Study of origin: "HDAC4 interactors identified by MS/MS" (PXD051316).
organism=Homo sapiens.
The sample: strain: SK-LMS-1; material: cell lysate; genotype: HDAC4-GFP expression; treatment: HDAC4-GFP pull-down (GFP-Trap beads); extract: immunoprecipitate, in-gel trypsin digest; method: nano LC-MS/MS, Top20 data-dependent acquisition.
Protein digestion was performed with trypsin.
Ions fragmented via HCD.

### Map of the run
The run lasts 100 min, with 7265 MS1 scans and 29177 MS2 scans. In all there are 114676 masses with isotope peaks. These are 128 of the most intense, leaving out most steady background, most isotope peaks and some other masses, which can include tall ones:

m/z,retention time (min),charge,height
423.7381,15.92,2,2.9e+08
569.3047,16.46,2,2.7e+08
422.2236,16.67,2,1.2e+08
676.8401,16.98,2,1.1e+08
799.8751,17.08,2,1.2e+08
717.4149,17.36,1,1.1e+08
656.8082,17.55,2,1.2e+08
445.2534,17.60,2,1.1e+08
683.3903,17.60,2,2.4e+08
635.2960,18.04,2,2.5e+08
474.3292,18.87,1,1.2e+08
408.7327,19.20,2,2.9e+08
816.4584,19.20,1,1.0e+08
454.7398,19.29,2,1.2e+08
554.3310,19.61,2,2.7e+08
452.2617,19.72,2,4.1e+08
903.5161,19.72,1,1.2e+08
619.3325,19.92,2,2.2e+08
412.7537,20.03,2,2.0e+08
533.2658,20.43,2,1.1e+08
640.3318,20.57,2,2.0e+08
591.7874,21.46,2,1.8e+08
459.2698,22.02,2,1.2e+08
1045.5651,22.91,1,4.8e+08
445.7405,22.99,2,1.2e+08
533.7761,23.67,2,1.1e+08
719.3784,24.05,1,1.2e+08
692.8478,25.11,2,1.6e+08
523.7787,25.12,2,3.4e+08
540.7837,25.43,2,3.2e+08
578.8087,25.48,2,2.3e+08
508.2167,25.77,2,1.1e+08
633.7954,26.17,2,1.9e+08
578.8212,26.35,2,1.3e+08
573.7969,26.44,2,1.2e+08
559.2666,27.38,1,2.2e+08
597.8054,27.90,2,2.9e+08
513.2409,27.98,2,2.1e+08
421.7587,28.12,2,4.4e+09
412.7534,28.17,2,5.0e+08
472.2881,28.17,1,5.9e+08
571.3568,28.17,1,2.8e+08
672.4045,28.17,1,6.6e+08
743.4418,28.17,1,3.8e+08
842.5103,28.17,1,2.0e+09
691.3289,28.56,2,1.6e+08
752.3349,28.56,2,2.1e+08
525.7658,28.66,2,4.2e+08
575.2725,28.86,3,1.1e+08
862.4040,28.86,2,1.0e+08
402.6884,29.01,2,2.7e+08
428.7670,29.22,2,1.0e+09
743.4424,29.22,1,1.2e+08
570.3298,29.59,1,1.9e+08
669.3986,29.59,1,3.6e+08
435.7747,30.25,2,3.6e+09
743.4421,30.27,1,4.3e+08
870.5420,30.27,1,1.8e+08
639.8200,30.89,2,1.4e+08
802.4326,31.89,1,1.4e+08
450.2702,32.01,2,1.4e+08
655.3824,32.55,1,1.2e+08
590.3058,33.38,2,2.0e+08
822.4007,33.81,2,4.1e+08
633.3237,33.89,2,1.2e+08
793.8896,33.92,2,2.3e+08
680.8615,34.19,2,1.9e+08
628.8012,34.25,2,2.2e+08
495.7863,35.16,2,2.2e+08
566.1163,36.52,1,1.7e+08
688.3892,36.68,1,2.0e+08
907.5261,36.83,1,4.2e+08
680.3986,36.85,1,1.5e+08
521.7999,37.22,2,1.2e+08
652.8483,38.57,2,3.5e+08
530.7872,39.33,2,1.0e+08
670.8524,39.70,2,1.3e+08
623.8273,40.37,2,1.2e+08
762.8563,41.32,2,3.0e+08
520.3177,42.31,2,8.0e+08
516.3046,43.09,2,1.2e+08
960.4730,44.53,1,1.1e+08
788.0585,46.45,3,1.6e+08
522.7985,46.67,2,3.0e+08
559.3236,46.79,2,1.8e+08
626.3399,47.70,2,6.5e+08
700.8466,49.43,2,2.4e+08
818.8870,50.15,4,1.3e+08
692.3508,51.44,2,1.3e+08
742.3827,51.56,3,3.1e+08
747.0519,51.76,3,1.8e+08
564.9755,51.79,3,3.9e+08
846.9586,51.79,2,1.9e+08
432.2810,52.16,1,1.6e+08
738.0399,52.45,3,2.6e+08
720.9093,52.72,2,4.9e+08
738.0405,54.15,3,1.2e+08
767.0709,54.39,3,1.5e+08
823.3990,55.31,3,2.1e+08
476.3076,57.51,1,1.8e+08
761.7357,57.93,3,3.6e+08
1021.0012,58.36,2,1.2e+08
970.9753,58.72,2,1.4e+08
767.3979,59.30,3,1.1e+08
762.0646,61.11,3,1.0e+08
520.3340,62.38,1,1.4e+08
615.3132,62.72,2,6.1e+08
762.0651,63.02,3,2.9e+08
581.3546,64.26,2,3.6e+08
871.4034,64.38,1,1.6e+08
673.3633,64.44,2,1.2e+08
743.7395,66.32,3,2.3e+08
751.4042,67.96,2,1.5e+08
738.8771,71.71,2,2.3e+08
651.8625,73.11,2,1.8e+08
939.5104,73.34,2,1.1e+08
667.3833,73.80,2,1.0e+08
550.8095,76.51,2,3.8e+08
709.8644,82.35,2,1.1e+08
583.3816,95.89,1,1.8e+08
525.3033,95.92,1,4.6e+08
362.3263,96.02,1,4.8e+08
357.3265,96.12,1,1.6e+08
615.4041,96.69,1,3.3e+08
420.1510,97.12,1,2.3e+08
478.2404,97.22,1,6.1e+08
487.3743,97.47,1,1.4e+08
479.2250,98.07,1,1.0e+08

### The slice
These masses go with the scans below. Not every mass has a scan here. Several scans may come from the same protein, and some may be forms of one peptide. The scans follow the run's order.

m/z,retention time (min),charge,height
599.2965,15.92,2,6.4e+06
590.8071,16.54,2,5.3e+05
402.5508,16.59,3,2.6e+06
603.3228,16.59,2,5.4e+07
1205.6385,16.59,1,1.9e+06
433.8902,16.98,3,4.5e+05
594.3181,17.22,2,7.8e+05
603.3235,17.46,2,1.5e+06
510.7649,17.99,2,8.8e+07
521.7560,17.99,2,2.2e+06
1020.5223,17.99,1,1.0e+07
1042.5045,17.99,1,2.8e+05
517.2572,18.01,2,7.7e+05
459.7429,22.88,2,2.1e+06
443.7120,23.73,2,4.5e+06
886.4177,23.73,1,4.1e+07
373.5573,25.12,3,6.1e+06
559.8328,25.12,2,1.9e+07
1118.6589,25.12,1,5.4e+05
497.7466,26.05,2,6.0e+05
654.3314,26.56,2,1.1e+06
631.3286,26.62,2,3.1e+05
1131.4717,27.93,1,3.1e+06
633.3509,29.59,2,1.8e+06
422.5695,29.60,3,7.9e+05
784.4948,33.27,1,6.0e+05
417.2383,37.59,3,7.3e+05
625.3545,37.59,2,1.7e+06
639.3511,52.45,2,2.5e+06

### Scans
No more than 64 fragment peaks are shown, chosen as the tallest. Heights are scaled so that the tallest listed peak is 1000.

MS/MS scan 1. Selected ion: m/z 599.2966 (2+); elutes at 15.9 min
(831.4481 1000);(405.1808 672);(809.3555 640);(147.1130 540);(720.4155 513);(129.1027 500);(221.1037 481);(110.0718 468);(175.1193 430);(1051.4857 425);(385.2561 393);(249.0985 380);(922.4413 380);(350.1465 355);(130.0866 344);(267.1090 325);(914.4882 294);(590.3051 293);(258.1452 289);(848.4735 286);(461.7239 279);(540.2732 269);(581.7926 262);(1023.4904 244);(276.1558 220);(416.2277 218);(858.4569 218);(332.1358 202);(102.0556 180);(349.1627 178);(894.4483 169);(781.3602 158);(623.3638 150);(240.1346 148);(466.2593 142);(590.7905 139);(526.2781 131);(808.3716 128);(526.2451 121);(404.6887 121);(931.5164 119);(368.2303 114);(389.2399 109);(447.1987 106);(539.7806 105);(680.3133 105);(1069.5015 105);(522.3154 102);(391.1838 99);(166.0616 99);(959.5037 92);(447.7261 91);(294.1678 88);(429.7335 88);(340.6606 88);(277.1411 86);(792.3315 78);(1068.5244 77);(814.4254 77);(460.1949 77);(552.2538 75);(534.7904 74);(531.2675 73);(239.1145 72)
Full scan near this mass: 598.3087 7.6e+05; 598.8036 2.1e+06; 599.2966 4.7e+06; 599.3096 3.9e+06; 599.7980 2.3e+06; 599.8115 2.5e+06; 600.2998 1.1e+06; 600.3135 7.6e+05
Annotation:
| m/z | ion |
|---|---|
| 147.11 | y1 +K |
| 276.16 | y2 +E |
| 389.24 | y3 +L |
| 294.17 | b2 +HR |
| 552.25 | b4 +Q(+0.98)E |
| 680.31 | b5 +Q |
| 340.66 | b5++ |
| 809.36 | b6 +E |
| 405.18 | b6++ |
| 922.44 | b7 +L |
| 461.72 | b7++ |
| 1051.49 | b8 +E |
| 526.25 | b8++ |
| 129.10 | y1-H2O |
| 130.09 | y1-NH3 |
| 258.15 | y2-H2O |
| 277.14 | b2-NH3 |
| 792.33 | b6-NH3 |
| 781.36 | a6 |
| 894.45 | a7 |
| 1023.49 | a8 |
| 590.79 | precursor-NH3++ |
| 102.06 | imm E |
| 110.07 | imm H |
Assignment: HRQ(+0.98)EQELEK
Reliability: 95%
Also possible: nothing close
Protein: Histone deacetylase 4 (HDAC4, P56524)

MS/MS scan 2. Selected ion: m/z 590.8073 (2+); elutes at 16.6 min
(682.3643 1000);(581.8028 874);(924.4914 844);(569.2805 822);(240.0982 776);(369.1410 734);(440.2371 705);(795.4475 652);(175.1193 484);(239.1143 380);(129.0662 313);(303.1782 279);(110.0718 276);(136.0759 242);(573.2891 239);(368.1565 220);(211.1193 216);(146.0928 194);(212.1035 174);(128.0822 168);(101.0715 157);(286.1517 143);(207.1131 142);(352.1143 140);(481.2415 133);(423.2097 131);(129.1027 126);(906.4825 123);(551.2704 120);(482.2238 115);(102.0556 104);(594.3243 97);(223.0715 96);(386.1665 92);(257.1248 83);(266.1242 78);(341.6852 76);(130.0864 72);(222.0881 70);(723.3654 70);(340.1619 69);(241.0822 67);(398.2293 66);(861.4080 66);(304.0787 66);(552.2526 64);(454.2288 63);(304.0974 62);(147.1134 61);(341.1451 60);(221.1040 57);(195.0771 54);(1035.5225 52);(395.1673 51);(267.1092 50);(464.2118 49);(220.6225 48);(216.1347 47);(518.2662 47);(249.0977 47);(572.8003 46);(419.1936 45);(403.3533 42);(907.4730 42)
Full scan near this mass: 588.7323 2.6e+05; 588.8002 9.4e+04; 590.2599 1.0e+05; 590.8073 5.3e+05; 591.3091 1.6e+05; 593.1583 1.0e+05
Annotation:
| m/z | ion |
|---|---|
| 175.12 | y1 +R |
| 303.18 | y2 +Q |
| 440.24 | y3 +H |
| 569.28 | y4 +E |
| 682.36 | y5 +L |
| 341.69 | y5++ |
| 795.45 | y6 +L |
| 398.23 | y6++ |
| 924.49 | y7 +E |
| 257.12 | b2 +QQ |
| 386.17 | b3 +E |
| 286.15 | y2-NH3 |
| 423.21 | y3-NH3 |
| 551.27 | y4-H2O |
| 552.25 | y4-NH3 |
| 906.48 | y7-H2O |
| 907.47 | y7-NH3 |
| 1035.52 | y8-NH3 |
| 518.27 | y8-NH3++ |
| 239.11 | b2-H2O |
| 240.10 | b2-NH3 |
| 368.16 | b3-H2O |
| 369.14 | b3-NH3 |
| 481.24 | b4-H2O |
| 482.22 | b4-NH3 |
| 594.32 | b5-H2O |
| 723.37 | b6-H2O |
| 861.41 | b7-NH3 |
| 101.07 | a1 |
| 581.80 | precursor-H2O++ |
| 249.10 | internal EH-H2O |
| 266.12 | internal HQ |
| 267.11 | internal EH |
| 395.17 | internal EHQ |
| 102.06 | imm E |
| 110.07 | imm H |
Assignment: QQELLEHQR
Reliability: 99%
Also possible: nothing close
Protein: Histone deacetylase 4 (HDAC4, P56524)

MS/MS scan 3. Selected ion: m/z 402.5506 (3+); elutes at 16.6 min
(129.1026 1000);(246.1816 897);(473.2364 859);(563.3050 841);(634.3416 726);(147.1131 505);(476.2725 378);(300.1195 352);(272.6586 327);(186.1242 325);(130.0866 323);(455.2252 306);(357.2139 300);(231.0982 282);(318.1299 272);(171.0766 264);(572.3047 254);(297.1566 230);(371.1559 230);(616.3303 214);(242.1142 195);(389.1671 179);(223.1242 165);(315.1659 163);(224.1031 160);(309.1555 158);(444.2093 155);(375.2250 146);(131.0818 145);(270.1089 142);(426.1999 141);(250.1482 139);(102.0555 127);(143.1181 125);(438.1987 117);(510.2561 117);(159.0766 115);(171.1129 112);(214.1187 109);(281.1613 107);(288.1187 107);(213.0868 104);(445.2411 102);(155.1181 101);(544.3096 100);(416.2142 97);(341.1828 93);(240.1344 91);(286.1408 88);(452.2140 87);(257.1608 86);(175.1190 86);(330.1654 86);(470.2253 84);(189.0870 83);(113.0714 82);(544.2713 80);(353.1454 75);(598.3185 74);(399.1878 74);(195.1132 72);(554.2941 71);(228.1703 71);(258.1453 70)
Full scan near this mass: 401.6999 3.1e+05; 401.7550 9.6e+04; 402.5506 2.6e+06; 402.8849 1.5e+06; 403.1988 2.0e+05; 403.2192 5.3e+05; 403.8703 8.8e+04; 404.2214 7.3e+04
Annotation:
| m/z | ion |
|---|---|
| 147.11 | y1 +K |
| 246.18 | y2 +V |
| 375.23 | y3 +E |
| 476.27 | y4 +T |
| 563.31 | y5 +S |
| 634.34 | y6 +A |
| 186.12 | b2 +GK |
| 315.17 | b3 +E |
| 473.24 | b5 +SA |
| 572.30 | b6 +V |
| 416.21 | b9++ +AST |
| 129.10 | y1-H2O |
| 130.09 | y1-NH3 |
| 228.17 | y2-H2O |
| 357.21 | y3-H2O |
| 616.33 | y6-H2O |
| 297.16 | b3-H2O |
| 455.23 | b5-H2O |
| 554.29 | b6-H2O |
| 445.24 | a5 |
| 544.31 | a6 |
| 131.08 | internal SA-CO |
| 143.12 | internal AV-CO |
| 159.08 | internal SA |
| 171.08 | internal ST-H2O |
| 171.11 | internal AV |
| 189.09 | internal ST |
| 213.09 | internal TE-H2O |
| 231.10 | internal TE |
| 240.13 | internal KE-H2O |
| 258.15 | internal KE |
| 270.11 | internal ESA-H2O |
| 288.12 | internal ESA |
| 300.12 | internal STE-H2O |
| 318.13 | internal STE |
| 330.17 | internal TEV |
| 389.17 | internal ASTE |
| 102.06 | imm E |
Assignment: GKESAVASTEVK
Reliability: 99%
Also possible: nothing close
Protein: Histone deacetylase 4 (HDAC4, P56524)

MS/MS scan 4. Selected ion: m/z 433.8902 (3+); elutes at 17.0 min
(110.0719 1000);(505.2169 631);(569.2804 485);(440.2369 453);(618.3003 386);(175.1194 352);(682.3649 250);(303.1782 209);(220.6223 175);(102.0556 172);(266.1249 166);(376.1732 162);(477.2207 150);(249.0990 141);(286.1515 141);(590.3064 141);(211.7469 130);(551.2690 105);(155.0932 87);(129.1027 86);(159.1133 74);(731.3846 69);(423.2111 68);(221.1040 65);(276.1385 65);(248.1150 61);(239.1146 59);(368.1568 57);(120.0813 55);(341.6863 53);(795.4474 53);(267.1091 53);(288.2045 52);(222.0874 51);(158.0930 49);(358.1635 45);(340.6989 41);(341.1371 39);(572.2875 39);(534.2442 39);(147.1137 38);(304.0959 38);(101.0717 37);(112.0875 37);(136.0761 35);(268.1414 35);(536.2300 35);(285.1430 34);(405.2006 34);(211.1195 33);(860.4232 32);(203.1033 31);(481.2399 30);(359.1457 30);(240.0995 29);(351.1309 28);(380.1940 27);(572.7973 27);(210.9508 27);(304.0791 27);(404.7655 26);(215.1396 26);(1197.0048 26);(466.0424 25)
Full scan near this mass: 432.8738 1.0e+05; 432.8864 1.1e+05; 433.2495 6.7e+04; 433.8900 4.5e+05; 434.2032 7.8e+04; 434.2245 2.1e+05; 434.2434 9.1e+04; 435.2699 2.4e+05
Annotation: none
Assignment: not identified

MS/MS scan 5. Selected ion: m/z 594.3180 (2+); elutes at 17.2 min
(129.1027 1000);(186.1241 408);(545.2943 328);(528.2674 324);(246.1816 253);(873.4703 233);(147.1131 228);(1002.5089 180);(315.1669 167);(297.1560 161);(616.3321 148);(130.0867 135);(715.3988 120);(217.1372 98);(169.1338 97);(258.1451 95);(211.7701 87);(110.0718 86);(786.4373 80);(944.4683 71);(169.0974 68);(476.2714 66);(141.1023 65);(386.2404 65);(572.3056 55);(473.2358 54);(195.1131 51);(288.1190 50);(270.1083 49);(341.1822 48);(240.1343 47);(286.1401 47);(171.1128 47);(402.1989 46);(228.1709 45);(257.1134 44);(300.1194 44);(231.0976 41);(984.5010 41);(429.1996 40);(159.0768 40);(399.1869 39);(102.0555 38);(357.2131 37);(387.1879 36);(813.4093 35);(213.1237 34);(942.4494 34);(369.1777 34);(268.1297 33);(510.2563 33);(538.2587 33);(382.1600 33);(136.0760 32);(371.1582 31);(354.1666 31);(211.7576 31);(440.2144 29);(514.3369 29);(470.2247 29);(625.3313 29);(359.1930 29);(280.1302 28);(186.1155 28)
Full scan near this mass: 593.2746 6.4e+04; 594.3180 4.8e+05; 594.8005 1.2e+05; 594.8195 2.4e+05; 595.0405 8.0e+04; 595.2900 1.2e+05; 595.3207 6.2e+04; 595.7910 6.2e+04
Against scan 3, the neutral mass is about 18.01 Da lighter. Shared peaks include that scan's b2, b3, b5, b6, y1, y2 and y4. Shifted by that mass: scan 3's y5 to 545.29, y6 to 616.33.
Annotation:
| m/z | ion |
|---|---|
| 147.11 | y1 +K |
| 246.18 | y2 +V |
| 476.27 | y4 +TE |
| 545.29 | y5 +S(-18.01) |
| 616.33 | y6 +A |
| 715.40 | y7 +V |
| 786.44 | y8 +A |
| 873.47 | y9 +S |
| 1002.51 | y10 +E |
| 186.12 | b2 +GK |
| 315.17 | b3 +E |
| 402.20 | b4 +S |
| 473.24 | b5 +A |
| 572.31 | b6 +V |
| 813.41 | b9 +AS(-18.01)T |
| 942.45 | b10 +E |
| 129.10 | y1-H2O |
| 130.09 | y1-NH3 |
| 228.17 | y2-H2O |
| 357.21 | y3-H2O |
| 528.27 | y5-NH3 |
| 984.50 | y10-H2O |
| 169.10 | b2-NH3 |
| 297.16 | b3-H2O |
| 625.33 | b7-H2O |
| 159.08 | internal SA |
| 171.11 | internal AV |
| 231.10 | internal TE |
| 240.13 | internal VAS(-18.01) |
| 258.15 | internal KE |
| 270.11 | internal ESA-H2O |
| 288.12 | internal ESA |
| 300.12 | internal S(-18.01)TE |
| 341.18 | internal VAS(-18.01)T |
| 371.16 | internal AS(-18.01)TE |
| 387.19 | internal ESAV |
| 399.19 | internal S(-18.01)TEV |
| 102.06 | imm E |
Assignment: GKESAVAS(-18.01)TEVK
Reliability: 75%
Also possible: GKESAVASTE(-18.01)VK (confidence 10%)
The site of the modification is ambiguous.
Protein: Histone deacetylase 4 (HDAC4, P56524)

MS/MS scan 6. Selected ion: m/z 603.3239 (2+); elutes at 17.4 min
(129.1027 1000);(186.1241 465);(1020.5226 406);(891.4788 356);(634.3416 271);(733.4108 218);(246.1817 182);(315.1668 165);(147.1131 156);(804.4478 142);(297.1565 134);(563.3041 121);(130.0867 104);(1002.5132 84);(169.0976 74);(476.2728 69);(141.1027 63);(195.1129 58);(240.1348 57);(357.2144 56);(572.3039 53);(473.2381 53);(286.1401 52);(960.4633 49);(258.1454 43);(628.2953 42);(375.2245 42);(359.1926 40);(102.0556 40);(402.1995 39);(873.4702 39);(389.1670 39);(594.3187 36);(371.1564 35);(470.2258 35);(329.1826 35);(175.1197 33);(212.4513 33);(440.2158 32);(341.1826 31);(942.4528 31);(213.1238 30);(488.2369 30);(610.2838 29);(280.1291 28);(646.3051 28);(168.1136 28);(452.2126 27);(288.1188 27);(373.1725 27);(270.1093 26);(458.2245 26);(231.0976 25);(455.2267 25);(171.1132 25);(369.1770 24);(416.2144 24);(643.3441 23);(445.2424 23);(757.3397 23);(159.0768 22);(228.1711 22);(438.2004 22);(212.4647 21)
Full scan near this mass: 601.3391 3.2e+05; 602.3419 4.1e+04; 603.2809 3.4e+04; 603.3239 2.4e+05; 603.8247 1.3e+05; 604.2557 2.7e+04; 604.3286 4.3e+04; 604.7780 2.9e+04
The same neutral mass as scan 3, at another charge. The peaks in common include scan 3's b6, b9++, y1, y2, y3, y4, y5 and y6.
Annotation:
| m/z | ion |
|---|---|
| 147.11 | y1 +K |
| 246.18 | y2 +V |
| 375.22 | y3 +E |
| 476.27 | y4 +T |
| 563.30 | y5 +S |
| 634.34 | y6 +A |
| 733.41 | y7 +V |
| 804.45 | y8 +A |
| 891.48 | y9 +S |
| 1020.52 | y10 +E |
| 186.12 | b2 +GK |
| 315.17 | b3 +E |
| 402.20 | b4 +S |
| 473.24 | b5 +A |
| 572.30 | b6 +V |
| 643.34 | b7 +A |
| 416.21 | b9++ +ST |
| 960.46 | b10 +E |
| 129.10 | y1-H2O |
| 130.09 | y1-NH3 |
| 228.17 | y2-H2O |
| 357.21 | y3-H2O |
| 873.47 | y9-H2O |
| 1002.51 | y10-H2O |
| 168.11 | b2-H2O |
| 169.10 | b2-NH3 |
| 297.16 | b3-H2O |
| 455.23 | b5-H2O |
| 942.45 | b10-H2O |
| 445.24 | a5 |
| 594.32 | precursor-H2O++ |
| 159.08 | internal SA |
| 171.11 | internal AV |
| 231.10 | internal TE |
| 240.13 | internal KE-H2O |
| 258.15 | internal KE |
| 270.11 | internal ESA-H2O |
| 288.12 | internal ESA |
| 329.18 | internal SAVA |
| 359.19 | internal VAST |
| 389.17 | internal ASTE |
| 102.06 | imm E |
Assignment: GKESAVASTEVK
Reliability: 99%
Also possible: nothing close
Protein: Histone deacetylase 4 (HDAC4, P56524)

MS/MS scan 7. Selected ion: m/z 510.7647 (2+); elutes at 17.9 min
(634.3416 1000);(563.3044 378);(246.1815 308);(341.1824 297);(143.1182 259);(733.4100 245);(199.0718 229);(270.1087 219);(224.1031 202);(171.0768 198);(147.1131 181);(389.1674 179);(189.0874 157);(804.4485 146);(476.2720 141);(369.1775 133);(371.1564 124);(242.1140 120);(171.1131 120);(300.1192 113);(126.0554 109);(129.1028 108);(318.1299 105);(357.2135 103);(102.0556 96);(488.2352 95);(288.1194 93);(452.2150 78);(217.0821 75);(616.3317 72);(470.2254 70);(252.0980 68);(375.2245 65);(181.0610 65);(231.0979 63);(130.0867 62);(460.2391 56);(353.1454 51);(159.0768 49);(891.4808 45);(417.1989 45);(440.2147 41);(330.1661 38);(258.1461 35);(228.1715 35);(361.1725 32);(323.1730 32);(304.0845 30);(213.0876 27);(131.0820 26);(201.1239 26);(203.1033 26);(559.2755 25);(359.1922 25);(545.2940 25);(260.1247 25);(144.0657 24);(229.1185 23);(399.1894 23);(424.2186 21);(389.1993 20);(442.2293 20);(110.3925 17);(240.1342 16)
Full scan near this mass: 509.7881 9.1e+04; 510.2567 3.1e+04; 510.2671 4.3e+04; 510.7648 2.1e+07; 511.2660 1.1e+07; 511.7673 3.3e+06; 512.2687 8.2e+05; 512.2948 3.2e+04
Compared with scan 3, the neutral mass is about 185.12 Da lighter. Recurring here: scan 3's y1, y2, y3, y4, y5 and y6. Shifted by that mass: scan 3's b5 to 288.12 (b3 here).
Annotation:
| m/z | ion |
|---|---|
| 147.11 | y1 +K |
| 246.18 | y2 +V |
| 375.22 | y3 +E |
| 476.27 | y4 +T |
| 563.30 | y5 +S |
| 634.34 | y6 +A |
| 733.41 | y7 +V |
| 804.45 | y8 +A |
| 891.48 | y9 +S |
| 217.08 | b2 +ES |
| 288.12 | b3 +A |
| 129.10 | y1-H2O |
| 130.09 | y1-NH3 |
| 228.17 | y2-H2O |
| 357.21 | y3-H2O |
| 545.29 | y5-H2O |
| 616.33 | y6-H2O |
| 199.07 | b2-H2O |
| 270.11 | b3-H2O |
| 369.18 | b4-H2O |
| 440.21 | b5-H2O |
| 102.06 | a1 |
| 189.09 | a2 |
| 260.12 | a3 |
| 131.08 | internal SA-CO |
| 143.12 | internal AV-CO |
| 159.08 | internal SA |
| 171.11 | internal AV |
| 201.12 | internal EV-CO |
| 203.10 | internal TE-CO |
| 213.09 | internal TE-H2O |
| 229.12 | internal EV |
| 231.10 | internal TE |
| 240.13 | internal SAV-H2O |
| 258.15 | internal SAV |
| 300.12 | internal STE-H2O |
| 318.13 | internal STE |
| 330.17 | internal TEV |
| 359.19 | internal VAST |
| 389.17 | internal ASTE |
| 417.20 | internal STEV |
Assignment: ESAVASTEVK
Reliability: 99%
Also possible: nothing close
Protein: Histone deacetylase 4 (HDAC4, P56524)

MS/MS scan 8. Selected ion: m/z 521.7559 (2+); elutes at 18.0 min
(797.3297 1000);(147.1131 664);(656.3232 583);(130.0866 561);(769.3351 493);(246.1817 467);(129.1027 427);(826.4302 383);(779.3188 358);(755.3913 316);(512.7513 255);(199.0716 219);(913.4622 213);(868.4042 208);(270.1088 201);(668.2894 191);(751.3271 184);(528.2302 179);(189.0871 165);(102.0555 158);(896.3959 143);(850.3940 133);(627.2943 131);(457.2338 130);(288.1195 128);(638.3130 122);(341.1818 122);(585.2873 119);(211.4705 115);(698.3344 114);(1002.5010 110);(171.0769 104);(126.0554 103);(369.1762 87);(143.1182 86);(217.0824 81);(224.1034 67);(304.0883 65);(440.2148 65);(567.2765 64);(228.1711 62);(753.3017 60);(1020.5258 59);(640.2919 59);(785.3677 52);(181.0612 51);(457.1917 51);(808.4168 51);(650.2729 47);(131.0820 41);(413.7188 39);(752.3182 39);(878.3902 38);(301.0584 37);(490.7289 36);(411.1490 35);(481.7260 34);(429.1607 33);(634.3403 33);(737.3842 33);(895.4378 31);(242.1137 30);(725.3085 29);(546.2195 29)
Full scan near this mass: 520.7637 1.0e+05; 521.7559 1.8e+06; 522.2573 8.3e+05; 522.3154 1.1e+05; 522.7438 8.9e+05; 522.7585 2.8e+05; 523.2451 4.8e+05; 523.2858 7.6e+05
Against scan 7, this peptide measures about 21.98 Da heavier. The peaks in common include scan 7's b2, b3, y1 and y2. Shifted by that mass: scan 7's y5 to 585.29, y6 to 656.32, y7 to 755.39, y8 to 826.43, y9 to 913.46.
Annotation:
| m/z | ion |
|---|---|
| 147.11 | y1 +K |
| 246.18 | y2 +V |
| 585.29 | y5 +STE(+21.98) |
| 656.32 | y6 +A |
| 755.39 | y7 +V |
| 826.43 | y8 +A |
| 413.72 | y8++ |
| 913.46 | y9 +S |
| 457.23 | y9++ |
| 217.08 | b2 +ES |
| 288.12 | b3 +A |
| 797.33 | b8 |
| 896.40 | b9 +V |
| 129.10 | y1-H2O |
| 130.09 | y1-NH3 |
| 228.17 | y2-H2O |
| 567.28 | y5-H2O |
| 638.31 | y6-H2O |
| 737.38 | y7-H2O |
| 808.42 | y8-H2O |
| 199.07 | b2-H2O |
| 270.11 | b3-H2O |
| 369.18 | b4-H2O |
| 440.21 | b5-H2O |
| 779.32 | b8-H2O |
| 878.39 | b9-H2O |
| 102.06 | a1 |
| 189.09 | a2 |
| 769.34 | a8 |
| 868.40 | a9 |
| 512.75 | precursor-H2O++ |
| 411.15 | internal ASTE(+21.98) |
Assignment: ESAVASTEVK + a sodium ion in place of a proton (+21.982 Da) (site open)
Reliability: 90%
Also possible: nothing close
Protein: Histone deacetylase 4 (HDAC4, P56524)

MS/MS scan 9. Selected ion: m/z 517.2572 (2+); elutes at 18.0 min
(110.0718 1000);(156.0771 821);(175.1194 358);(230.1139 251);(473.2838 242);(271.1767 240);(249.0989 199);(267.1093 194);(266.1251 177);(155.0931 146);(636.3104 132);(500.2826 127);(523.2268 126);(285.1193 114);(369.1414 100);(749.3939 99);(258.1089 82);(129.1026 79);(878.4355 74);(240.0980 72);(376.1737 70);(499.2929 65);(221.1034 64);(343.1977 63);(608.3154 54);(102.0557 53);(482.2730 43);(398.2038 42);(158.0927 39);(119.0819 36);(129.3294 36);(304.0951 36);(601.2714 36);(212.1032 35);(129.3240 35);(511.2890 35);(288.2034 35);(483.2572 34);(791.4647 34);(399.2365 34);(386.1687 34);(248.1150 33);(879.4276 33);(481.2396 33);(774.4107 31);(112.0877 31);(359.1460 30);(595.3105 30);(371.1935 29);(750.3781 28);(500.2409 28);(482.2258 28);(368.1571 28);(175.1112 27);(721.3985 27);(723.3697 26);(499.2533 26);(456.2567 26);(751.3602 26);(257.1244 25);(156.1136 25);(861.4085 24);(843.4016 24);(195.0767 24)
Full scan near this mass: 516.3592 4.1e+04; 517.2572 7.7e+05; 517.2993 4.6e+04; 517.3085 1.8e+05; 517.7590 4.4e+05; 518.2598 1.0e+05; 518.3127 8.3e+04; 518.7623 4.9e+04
Annotation:
| m/z | ion |
|---|---|
| 156.08 | y1 +H |
| 285.12 | y2 +E |
| 398.20 | y3 +L |
| 511.29 | y4 +L |
| 266.13 | b2 +HQ |
| 523.23 | b4 +QE |
| 636.31 | b5 +L |
| 749.39 | b6 +L |
| 878.44 | b7 +E |
| 267.11 | y2-H2O |
| 750.38 | y6-H2O |
| 751.36 | y6-NH3 |
| 879.43 | y7-NH3 |
| 248.12 | b2-H2O |
| 249.10 | b2-NH3 |
| 376.17 | b3-H2O |
| 861.41 | b7-NH3 |
| 608.32 | a5 |
| 721.40 | a6 |
| 230.11 | internal QE-CO |
| 240.10 | internal QE-H2O |
| 257.12 | internal QQ |
| 258.11 | internal QE |
| 368.16 | internal QQE-H2O |
| 371.19 | internal QEL |
| 386.17 | internal QQE |
| 499.25 | internal QQEL |
| 102.06 | imm E |
| 110.07 | imm H |
Assignment: HQQELLEH
Reliability: 99%
Also possible: nothing close
Protein: Histone deacetylase 4 (HDAC4, P56524)

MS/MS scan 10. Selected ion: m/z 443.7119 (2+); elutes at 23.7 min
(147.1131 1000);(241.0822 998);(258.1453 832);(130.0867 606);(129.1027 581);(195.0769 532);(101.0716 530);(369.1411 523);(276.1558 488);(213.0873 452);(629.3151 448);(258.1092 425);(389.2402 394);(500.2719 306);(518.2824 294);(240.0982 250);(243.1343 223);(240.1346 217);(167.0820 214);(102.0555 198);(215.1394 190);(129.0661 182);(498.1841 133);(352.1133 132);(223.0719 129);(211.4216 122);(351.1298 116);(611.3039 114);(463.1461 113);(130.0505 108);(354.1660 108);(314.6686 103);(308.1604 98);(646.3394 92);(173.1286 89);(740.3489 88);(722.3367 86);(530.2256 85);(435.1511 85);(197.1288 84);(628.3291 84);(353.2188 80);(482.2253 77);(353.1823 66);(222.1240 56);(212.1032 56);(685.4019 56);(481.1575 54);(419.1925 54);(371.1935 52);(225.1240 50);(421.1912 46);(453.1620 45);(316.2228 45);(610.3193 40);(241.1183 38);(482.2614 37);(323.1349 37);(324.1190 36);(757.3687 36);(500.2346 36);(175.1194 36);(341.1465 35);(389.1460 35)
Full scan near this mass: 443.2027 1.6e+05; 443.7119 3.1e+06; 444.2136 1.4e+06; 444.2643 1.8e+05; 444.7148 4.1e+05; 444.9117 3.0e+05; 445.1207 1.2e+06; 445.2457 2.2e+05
Against scan 1, the neutral mass is about 311.17 Da lighter. Shared peaks include scan 1's y1, y2 and y3. Shifted by that mass: that scan's b4 to 241.08 (b2 here), b5 to 369.14 (b3 here), b6 to 498.18 (b4 here).
Annotation:
| m/z | ion |
|---|---|
| 147.11 | y1 +K |
| 276.16 | y2 +E |
| 389.24 | y3 +L |
| 518.28 | y4 +E |
| 646.34 | y5 +Q |
| 241.08 | b2 +(-17.03)-QE |
| 369.14 | b3 +Q |
| 498.18 | b4 +E |
| 129.10 | y1-H2O |
| 130.09 | y1-NH3 |
| 258.15 | y2-H2O |
| 500.27 | y4-H2O |
| 628.33 | y5-H2O |
| 629.32 | y5-NH3 |
| 314.67 | y5-H2O++ |
| 757.37 | y6-H2O |
| 223.07 | b2-H2O |
| 351.13 | b3-H2O |
| 352.11 | b3-NH3 |
| 481.16 | b4-NH3 |
| 213.09 | a2 |
| 341.15 | a3 |
| 215.14 | internal EL-CO |
| 225.12 | internal EL-H2O |
| 240.10 | internal EQ-H2O |
| 243.13 | internal EL |
| 258.11 | internal EQ |
| 353.18 | internal QEL-H2O |
| 371.19 | internal QEL |
| 500.23 | internal EQEL |
| 101.07 | imm Q |
| 102.06 | imm E |
Assignment: (-17.03)-QEQELEK
Reliability: 99%
Also possible: nothing close
Protein: Histone deacetylase 4 (HDAC4, P56524)

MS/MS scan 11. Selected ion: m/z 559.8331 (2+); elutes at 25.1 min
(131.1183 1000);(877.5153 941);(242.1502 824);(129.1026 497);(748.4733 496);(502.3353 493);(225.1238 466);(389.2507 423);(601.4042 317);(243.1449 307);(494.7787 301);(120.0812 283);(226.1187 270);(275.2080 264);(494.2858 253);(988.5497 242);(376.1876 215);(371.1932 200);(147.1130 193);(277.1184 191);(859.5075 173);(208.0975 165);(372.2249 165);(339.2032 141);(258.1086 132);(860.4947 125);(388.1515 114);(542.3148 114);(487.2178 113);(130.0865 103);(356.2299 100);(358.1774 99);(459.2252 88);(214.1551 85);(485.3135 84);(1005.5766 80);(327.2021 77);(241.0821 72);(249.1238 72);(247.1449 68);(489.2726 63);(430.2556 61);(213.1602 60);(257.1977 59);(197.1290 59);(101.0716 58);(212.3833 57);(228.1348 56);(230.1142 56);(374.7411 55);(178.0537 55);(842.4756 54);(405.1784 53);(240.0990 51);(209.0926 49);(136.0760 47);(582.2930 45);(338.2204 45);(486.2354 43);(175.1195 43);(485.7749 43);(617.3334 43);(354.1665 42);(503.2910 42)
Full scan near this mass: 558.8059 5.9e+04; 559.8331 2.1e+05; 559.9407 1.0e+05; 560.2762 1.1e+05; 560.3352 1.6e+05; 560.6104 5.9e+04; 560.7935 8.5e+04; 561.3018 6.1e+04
Annotation:
| m/z | ion |
|---|---|
| 147.11 | y1 +K |
| 275.21 | y2 +K |
| 389.25 | y3 +N |
| 502.34 | y4 +L |
| 601.40 | y5 +V |
| 748.47 | y6 +F |
| 374.74 | y6++ |
| 877.52 | y7 +E |
| 1005.58 | y8 +Q |
| 503.29 | y8++ |
| 242.15 | b2 +LQ |
| 371.19 | b3 +E |
| 617.33 | b5 +FV |
| 129.10 | y1-H2O |
| 130.09 | y1-NH3 |
| 257.20 | y2-H2O |
| 372.22 | y3-NH3 |
| 485.31 | y4-NH3 |
| 859.51 | y7-H2O |
| 860.49 | y7-NH3 |
| 430.26 | y7-H2O++ |
| 988.55 | y8-NH3 |
| 494.29 | y8-H2O++ |
| 494.78 | y8-NH3++ |
| 225.12 | b2-NH3 |
| 354.17 | b3-NH3 |
| 214.16 | a2 |
| 213.16 | internal VL |
| 228.13 | internal LN |
| 230.11 | internal QE-CO |
| 240.10 | internal QE-H2O |
| 243.14 | internal NK |
| 247.14 | internal FV |
| 249.12 | internal EF-CO |
| 258.11 | internal QE |
| 277.12 | internal EF |
| 327.20 | internal VLN |
| 356.23 | internal LNK |
| 358.18 | internal EFV-H2O |
| 376.19 | internal EFV |
| 405.18 | internal QEF |
| 489.27 | internal EFVL |
| 101.07 | imm Q |
| 120.08 | imm F |
Assignment: LQEFVLNKK
Reliability: 99%
Also possible: nothing close
Protein: Histone deacetylase 4 (HDAC4, P56524)

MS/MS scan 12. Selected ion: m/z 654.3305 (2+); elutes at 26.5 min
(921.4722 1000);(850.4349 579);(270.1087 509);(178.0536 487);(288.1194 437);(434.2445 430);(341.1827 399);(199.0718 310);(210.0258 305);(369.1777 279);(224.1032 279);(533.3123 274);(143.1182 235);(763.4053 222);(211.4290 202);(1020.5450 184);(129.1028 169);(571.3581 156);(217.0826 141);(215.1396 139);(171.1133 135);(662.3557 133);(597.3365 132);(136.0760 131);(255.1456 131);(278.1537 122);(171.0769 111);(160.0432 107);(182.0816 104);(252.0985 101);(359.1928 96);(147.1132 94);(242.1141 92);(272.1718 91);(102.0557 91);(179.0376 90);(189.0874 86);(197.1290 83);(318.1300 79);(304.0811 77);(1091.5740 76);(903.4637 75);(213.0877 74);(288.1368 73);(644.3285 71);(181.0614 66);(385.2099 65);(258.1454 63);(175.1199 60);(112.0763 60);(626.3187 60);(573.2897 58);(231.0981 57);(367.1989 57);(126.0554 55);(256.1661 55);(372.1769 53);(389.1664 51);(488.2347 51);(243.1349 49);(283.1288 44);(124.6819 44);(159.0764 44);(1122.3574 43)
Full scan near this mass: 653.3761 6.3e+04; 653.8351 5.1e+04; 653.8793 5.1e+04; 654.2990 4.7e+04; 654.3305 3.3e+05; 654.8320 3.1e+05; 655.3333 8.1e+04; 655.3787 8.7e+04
Against scan 7, the neutral mass is about 287.13 Da heavier. The peaks in common include scan 7's b2, b3 and y1. Shifted by that mass: scan 7's y2 to 533.31 (y4 here), y3 to 662.36 (y5 here), y4 to 763.41 (y6 here), y5 to 850.43 (y7 here), y6 to 921.47 (y8 here).
Annotation:
| m/z | ion |
|---|---|
| 147.11 | y1 +K |
| 278.15 | y2 +M |
| 434.24 | y3 +K(+27.99) |
| 533.31 | y4 +V |
| 662.36 | y5 +E |
| 763.41 | y6 +T |
| 850.43 | y7 +S |
| 921.47 | y8 +A |
| 1020.55 | y9 +V |
| 1091.57 | y10 +A |
| 217.08 | b2 +ES |
| 288.12 | b3 +A |
| 129.10 | y1-H2O |
| 903.46 | y8-H2O |
| 199.07 | b2-H2O |
| 270.11 | b3-H2O |
| 369.18 | b4-H2O |
| 102.06 | a1 |
| 189.09 | a2 |
| 143.12 | internal AV-CO |
| 159.08 | internal SA |
| 171.11 | internal AV |
| 213.09 | internal TE-H2O |
| 231.10 | internal TE |
| 256.17 | internal VK(+27.99) |
| 258.15 | internal SAV |
| 288.14 | internal K(+27.99)M |
| 318.13 | internal STE |
| 359.19 | internal VAST |
| 367.20 | internal EVK(+27.99)-H2O |
| 385.21 | internal EVK(+27.99) |
| 389.17 | internal ASTE |
Assignment: ESAVASTEVK(+27.99)MK
Reliability: 90%
Also possible: nothing close
Protein: Histone deacetylase 4 (HDAC4, P56524)

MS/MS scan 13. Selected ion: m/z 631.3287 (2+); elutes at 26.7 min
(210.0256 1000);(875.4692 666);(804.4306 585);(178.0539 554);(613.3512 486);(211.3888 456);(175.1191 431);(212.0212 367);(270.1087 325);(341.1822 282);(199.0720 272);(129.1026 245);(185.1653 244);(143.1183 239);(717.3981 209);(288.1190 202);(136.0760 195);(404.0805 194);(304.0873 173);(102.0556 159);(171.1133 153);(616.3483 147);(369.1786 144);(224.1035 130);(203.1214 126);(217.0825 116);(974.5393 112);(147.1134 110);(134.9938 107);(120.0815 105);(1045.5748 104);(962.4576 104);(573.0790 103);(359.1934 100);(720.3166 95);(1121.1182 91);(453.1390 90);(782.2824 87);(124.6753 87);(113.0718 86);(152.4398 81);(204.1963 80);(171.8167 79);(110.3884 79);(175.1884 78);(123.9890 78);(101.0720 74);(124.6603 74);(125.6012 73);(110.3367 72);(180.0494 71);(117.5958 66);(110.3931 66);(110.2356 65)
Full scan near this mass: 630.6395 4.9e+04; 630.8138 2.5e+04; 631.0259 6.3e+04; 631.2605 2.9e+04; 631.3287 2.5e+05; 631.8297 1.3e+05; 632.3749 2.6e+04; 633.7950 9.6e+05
Compared with scan 12, the neutral mass is about 46.00 Da lighter. Shared peaks include that scan's b2, b3 and y1. Shifted by that mass: scan 12's y5 to 616.35, y6 to 717.40, y7 to 804.43, y8 to 875.47, y9 to 974.54.
Annotation:
| m/z | ion |
|---|---|
| 147.11 | y1 +K |
| 616.35 | y5 |
| 717.40 | y6 +T |
| 804.43 | y7 +S |
| 875.47 | y8 +A |
| 974.54 | y9 +V |
| 1045.57 | y10 +A |
| 217.08 | b2 +ES |
| 288.12 | b3 +A |
| 129.10 | y1-H2O |
| 199.07 | b2-H2O |
| 270.11 | b3-H2O |
| 369.18 | b4-H2O |
| 102.06 | a1 |
| 359.19 | internal VAST |
Assignment: ESAVASTE(-18.01)VKMK
Reliability: 60%
Also possible: ESAVAST(-18.01)EVKMK (confidence 10%)
The site of the modification is ambiguous.
Protein: Histone deacetylase 4 (HDAC4, P56524), if the peptide is right

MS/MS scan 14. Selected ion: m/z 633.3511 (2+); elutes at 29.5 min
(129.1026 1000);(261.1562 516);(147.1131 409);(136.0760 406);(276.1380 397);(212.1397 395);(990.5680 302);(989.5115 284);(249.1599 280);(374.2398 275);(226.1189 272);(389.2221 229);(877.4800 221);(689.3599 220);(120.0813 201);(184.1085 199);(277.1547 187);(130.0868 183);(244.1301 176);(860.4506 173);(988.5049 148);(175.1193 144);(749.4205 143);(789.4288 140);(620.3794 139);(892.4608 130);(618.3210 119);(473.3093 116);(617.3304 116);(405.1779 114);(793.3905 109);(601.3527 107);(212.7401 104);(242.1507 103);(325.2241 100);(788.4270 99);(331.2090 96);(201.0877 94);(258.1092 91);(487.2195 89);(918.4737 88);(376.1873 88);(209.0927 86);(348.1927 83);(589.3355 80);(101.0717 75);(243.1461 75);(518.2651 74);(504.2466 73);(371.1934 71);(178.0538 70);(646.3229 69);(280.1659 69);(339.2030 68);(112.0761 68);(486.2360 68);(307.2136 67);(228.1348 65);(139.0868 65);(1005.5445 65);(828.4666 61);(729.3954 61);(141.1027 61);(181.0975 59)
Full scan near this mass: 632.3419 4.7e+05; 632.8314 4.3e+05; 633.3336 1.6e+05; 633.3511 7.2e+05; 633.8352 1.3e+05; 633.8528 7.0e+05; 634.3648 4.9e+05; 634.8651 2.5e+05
Annotation:
| m/z | ion |
|---|---|
| 147.11 | y1 +K |
| 261.16 | y2 +N |
| 374.24 | y3 +L |
| 473.31 | y4 +V |
| 620.38 | y5 +F |
| 749.42 | y6 +E |
| 877.48 | y7 +Q |
| 990.57 | y8 +L |
| 276.14 | b2 +M(+15.99)K |
| 389.22 | b3 +L |
| 646.32 | b5 +QE |
| 793.39 | b6 +F |
| 892.46 | b7 +V |
| 1005.54 | b8 +L |
| 129.10 | y1-H2O |
| 130.09 | y1-NH3 |
| 243.15 | y2-H2O |
| 244.13 | y2-NH3 |
| 860.45 | y7-NH3 |
| 212.14 | b2-CH4SO |
| 325.22 | b3-CH4SO |
| 729.40 | b6-CH4SO |
| 828.47 | b7-CH4SO |
| 601.35 | precursor-CH4SO++ |
| 371.19 | internal LQE |
| 376.19 | internal EFV |
| 405.18 | internal QEF |
| 504.25 | internal QEFV |
| 518.27 | internal LQEF |
| 101.07 | imm Q |
| 120.08 | imm F |
Assignment: M(+15.99)KLQEFVLNK
Reliability: 99%
Also possible: nothing close
Protein: Histone deacetylase 4 (HDAC4, P56524)

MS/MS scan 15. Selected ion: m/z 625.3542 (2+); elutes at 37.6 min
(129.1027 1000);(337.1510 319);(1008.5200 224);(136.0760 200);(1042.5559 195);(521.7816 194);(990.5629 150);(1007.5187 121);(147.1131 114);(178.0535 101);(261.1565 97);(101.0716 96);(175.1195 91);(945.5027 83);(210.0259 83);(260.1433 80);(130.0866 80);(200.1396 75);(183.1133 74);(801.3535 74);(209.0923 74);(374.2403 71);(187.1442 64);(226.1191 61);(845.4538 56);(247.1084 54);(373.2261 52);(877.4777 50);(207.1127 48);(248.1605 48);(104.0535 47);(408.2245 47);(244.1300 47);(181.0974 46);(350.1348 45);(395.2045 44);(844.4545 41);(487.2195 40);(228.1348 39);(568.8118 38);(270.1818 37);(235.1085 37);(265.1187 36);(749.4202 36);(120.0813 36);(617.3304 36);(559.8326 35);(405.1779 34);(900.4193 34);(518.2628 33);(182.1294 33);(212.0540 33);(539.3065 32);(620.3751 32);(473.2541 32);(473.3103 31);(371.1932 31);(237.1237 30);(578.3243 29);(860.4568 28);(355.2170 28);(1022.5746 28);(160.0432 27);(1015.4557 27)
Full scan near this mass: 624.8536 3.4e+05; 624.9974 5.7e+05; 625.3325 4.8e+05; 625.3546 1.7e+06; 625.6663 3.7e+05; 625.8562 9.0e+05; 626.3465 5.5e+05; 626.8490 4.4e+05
Against scan 14, this peptide measures about 15.99 Da lighter. Shared peaks include that scan's y1, y2, y3, y4, y5, y6, y7 and y8. Shifted by that mass: scan 14's b2 to 260.14, b3 to 373.23.
Annotation:
| m/z | ion |
|---|---|
| 147.11 | y1 +K |
| 261.16 | y2 +N |
| 374.24 | y3 +L |
| 473.31 | y4 +V |
| 620.38 | y5 +F |
| 749.42 | y6 +E |
| 877.48 | y7 +Q |
| 990.56 | y8 +L |
| 559.83 | y9++ +K |
| 260.14 | b2 +MK |
| 373.23 | b3 +L |
| 129.10 | y1-H2O |
| 130.09 | y1-NH3 |
| 244.13 | y2-NH3 |
| 860.46 | y7-NH3 |
| 355.22 | b3-H2O |
| 101.07 | imm Q |
| 104.05 | imm M |
| 120.08 | imm F |
Assignment: MKLQEFVLNK
Reliability: 99%
Also possible: nothing close
Protein: Histone deacetylase 4 (HDAC4, P56524)

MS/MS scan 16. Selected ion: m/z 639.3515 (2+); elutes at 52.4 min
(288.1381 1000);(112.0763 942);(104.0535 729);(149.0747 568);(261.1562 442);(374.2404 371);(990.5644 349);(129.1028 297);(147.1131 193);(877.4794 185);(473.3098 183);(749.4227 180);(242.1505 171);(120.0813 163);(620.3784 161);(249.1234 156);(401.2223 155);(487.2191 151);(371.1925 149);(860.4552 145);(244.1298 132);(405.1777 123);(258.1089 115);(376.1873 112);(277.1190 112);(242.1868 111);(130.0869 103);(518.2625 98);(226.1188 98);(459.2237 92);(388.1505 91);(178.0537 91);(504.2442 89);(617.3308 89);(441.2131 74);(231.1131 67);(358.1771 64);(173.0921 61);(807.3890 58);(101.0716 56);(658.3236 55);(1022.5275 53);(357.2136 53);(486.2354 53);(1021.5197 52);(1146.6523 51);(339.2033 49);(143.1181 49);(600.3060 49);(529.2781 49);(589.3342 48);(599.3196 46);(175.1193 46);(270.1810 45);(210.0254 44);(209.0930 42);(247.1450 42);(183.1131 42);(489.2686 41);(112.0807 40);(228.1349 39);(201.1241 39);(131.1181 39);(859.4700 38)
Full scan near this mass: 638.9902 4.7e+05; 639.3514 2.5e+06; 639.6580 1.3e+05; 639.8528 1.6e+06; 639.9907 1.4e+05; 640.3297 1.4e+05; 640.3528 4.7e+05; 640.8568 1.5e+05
Relative to scan 15, the neutral mass is about 27.99 Da heavier. The peaks in common include that scan's y1, y2, y3, y4, y5, y6, y7 and y8. Shifted by that mass: that scan's b2 to 288.14, b3 to 401.22.
Annotation:
| m/z | ion |
|---|---|
| 147.11 | y1 +K |
| 261.16 | y2 +N |
| 374.24 | y3 +L |
| 473.31 | y4 +V |
| 620.38 | y5 +F |
| 749.42 | y6 +E |
| 877.48 | y7 +Q |
| 990.56 | y8 +L |
| 1146.65 | y9 +K(+27.99) |
| 288.14 | b2 +MK(+27.99) |
| 401.22 | b3 +L |
| 529.28 | b4 +Q |
| 658.32 | b5 +E |
| 129.10 | y1-H2O |
| 130.09 | y1-NH3 |
| 244.13 | y2-NH3 |
| 357.21 | y3-NH3 |
| 859.47 | y7-H2O |
| 860.46 | y7-NH3 |
| 228.13 | internal LN |
| 242.15 | internal LQ |
| 242.19 | internal K(+27.99)L-CO |
| 247.15 | internal FV |
| 249.12 | internal EF-CO |
| 258.11 | internal QE |
| 270.18 | internal K(+27.99)L |
| 277.12 | internal EF |
| 358.18 | internal EFV-H2O |
| 371.19 | internal LQE |
| 376.19 | internal EFV |
| 405.18 | internal QEF |
| 489.27 | internal EFVL |
| 504.24 | internal QEFV |
| 518.26 | internal LQEF |
| 101.07 | imm Q |
| 104.05 | imm M |
| 120.08 | imm F |
Assignment: MK(+27.99)LQEFVLNK
Reliability: 90%
Also possible: nothing close
Protein: Histone deacetylase 4 (HDAC4, P56524)

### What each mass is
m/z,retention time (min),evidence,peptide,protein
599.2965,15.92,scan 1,HRQ(+0.98)EQELEK,HDAC4
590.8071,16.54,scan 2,QQELLEHQR,HDAC4
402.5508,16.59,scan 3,GKESAVASTEVK,HDAC4
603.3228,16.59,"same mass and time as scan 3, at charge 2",GKESAVASTEVK,HDAC4
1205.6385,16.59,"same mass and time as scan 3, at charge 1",GKESAVASTEVK,HDAC4
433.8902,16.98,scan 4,unknown,-
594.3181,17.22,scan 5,GKESAVAS(-18.01)TEVK (site uncertain),HDAC4
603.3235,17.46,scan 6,GKESAVASTEVK,HDAC4
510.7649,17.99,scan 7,ESAVASTEVK,HDAC4
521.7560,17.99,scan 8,"ESAVASTEVK and a sodium ion in place of a proton (+21.982 Da), position not fixed by the fragments",HDAC4
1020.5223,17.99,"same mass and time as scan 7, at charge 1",ESAVASTEVK,HDAC4
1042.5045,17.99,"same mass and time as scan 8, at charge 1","ESAVASTEVK, carrying a sodium ion in place of a proton (+21.982 Da) at an undetermined site",HDAC4
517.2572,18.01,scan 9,HQQELLEH,HDAC4
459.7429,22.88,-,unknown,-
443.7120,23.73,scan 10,(-17.03)-QEQELEK,HDAC4
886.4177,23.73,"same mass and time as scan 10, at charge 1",(-17.03)-QEQELEK,HDAC4
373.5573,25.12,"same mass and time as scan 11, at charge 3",LQEFVLNKK,HDAC4
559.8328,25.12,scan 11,LQEFVLNKK,HDAC4
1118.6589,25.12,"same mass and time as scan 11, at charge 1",LQEFVLNKK,HDAC4
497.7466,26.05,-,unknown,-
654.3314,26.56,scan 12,ESAVASTEVK(+27.99)MK,HDAC4
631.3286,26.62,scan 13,ESAVASTE(-18.01)VKMK (uncertain),"HDAC4, if the peptide is right"
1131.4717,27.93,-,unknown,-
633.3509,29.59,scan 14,M(+15.99)KLQEFVLNK,HDAC4
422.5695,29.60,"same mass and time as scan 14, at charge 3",M(+15.99)KLQEFVLNK,HDAC4
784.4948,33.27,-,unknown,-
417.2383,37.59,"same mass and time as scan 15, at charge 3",MKLQEFVLNK,HDAC4
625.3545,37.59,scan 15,MKLQEFVLNK,HDAC4
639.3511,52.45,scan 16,MK(+27.99)LQEFVLNK,HDAC4

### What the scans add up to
- Scans 1, 2, 3, 5, 6, 7, 8, 9, 10, 11, 12, 14, 15 and 16: 9 peptides of Histone deacetylase 4 (HDAC4, P56524). These scans cover residues 123-132, 137-145 and 161-183 of its 1084 residues. Scan 13 may belong here too.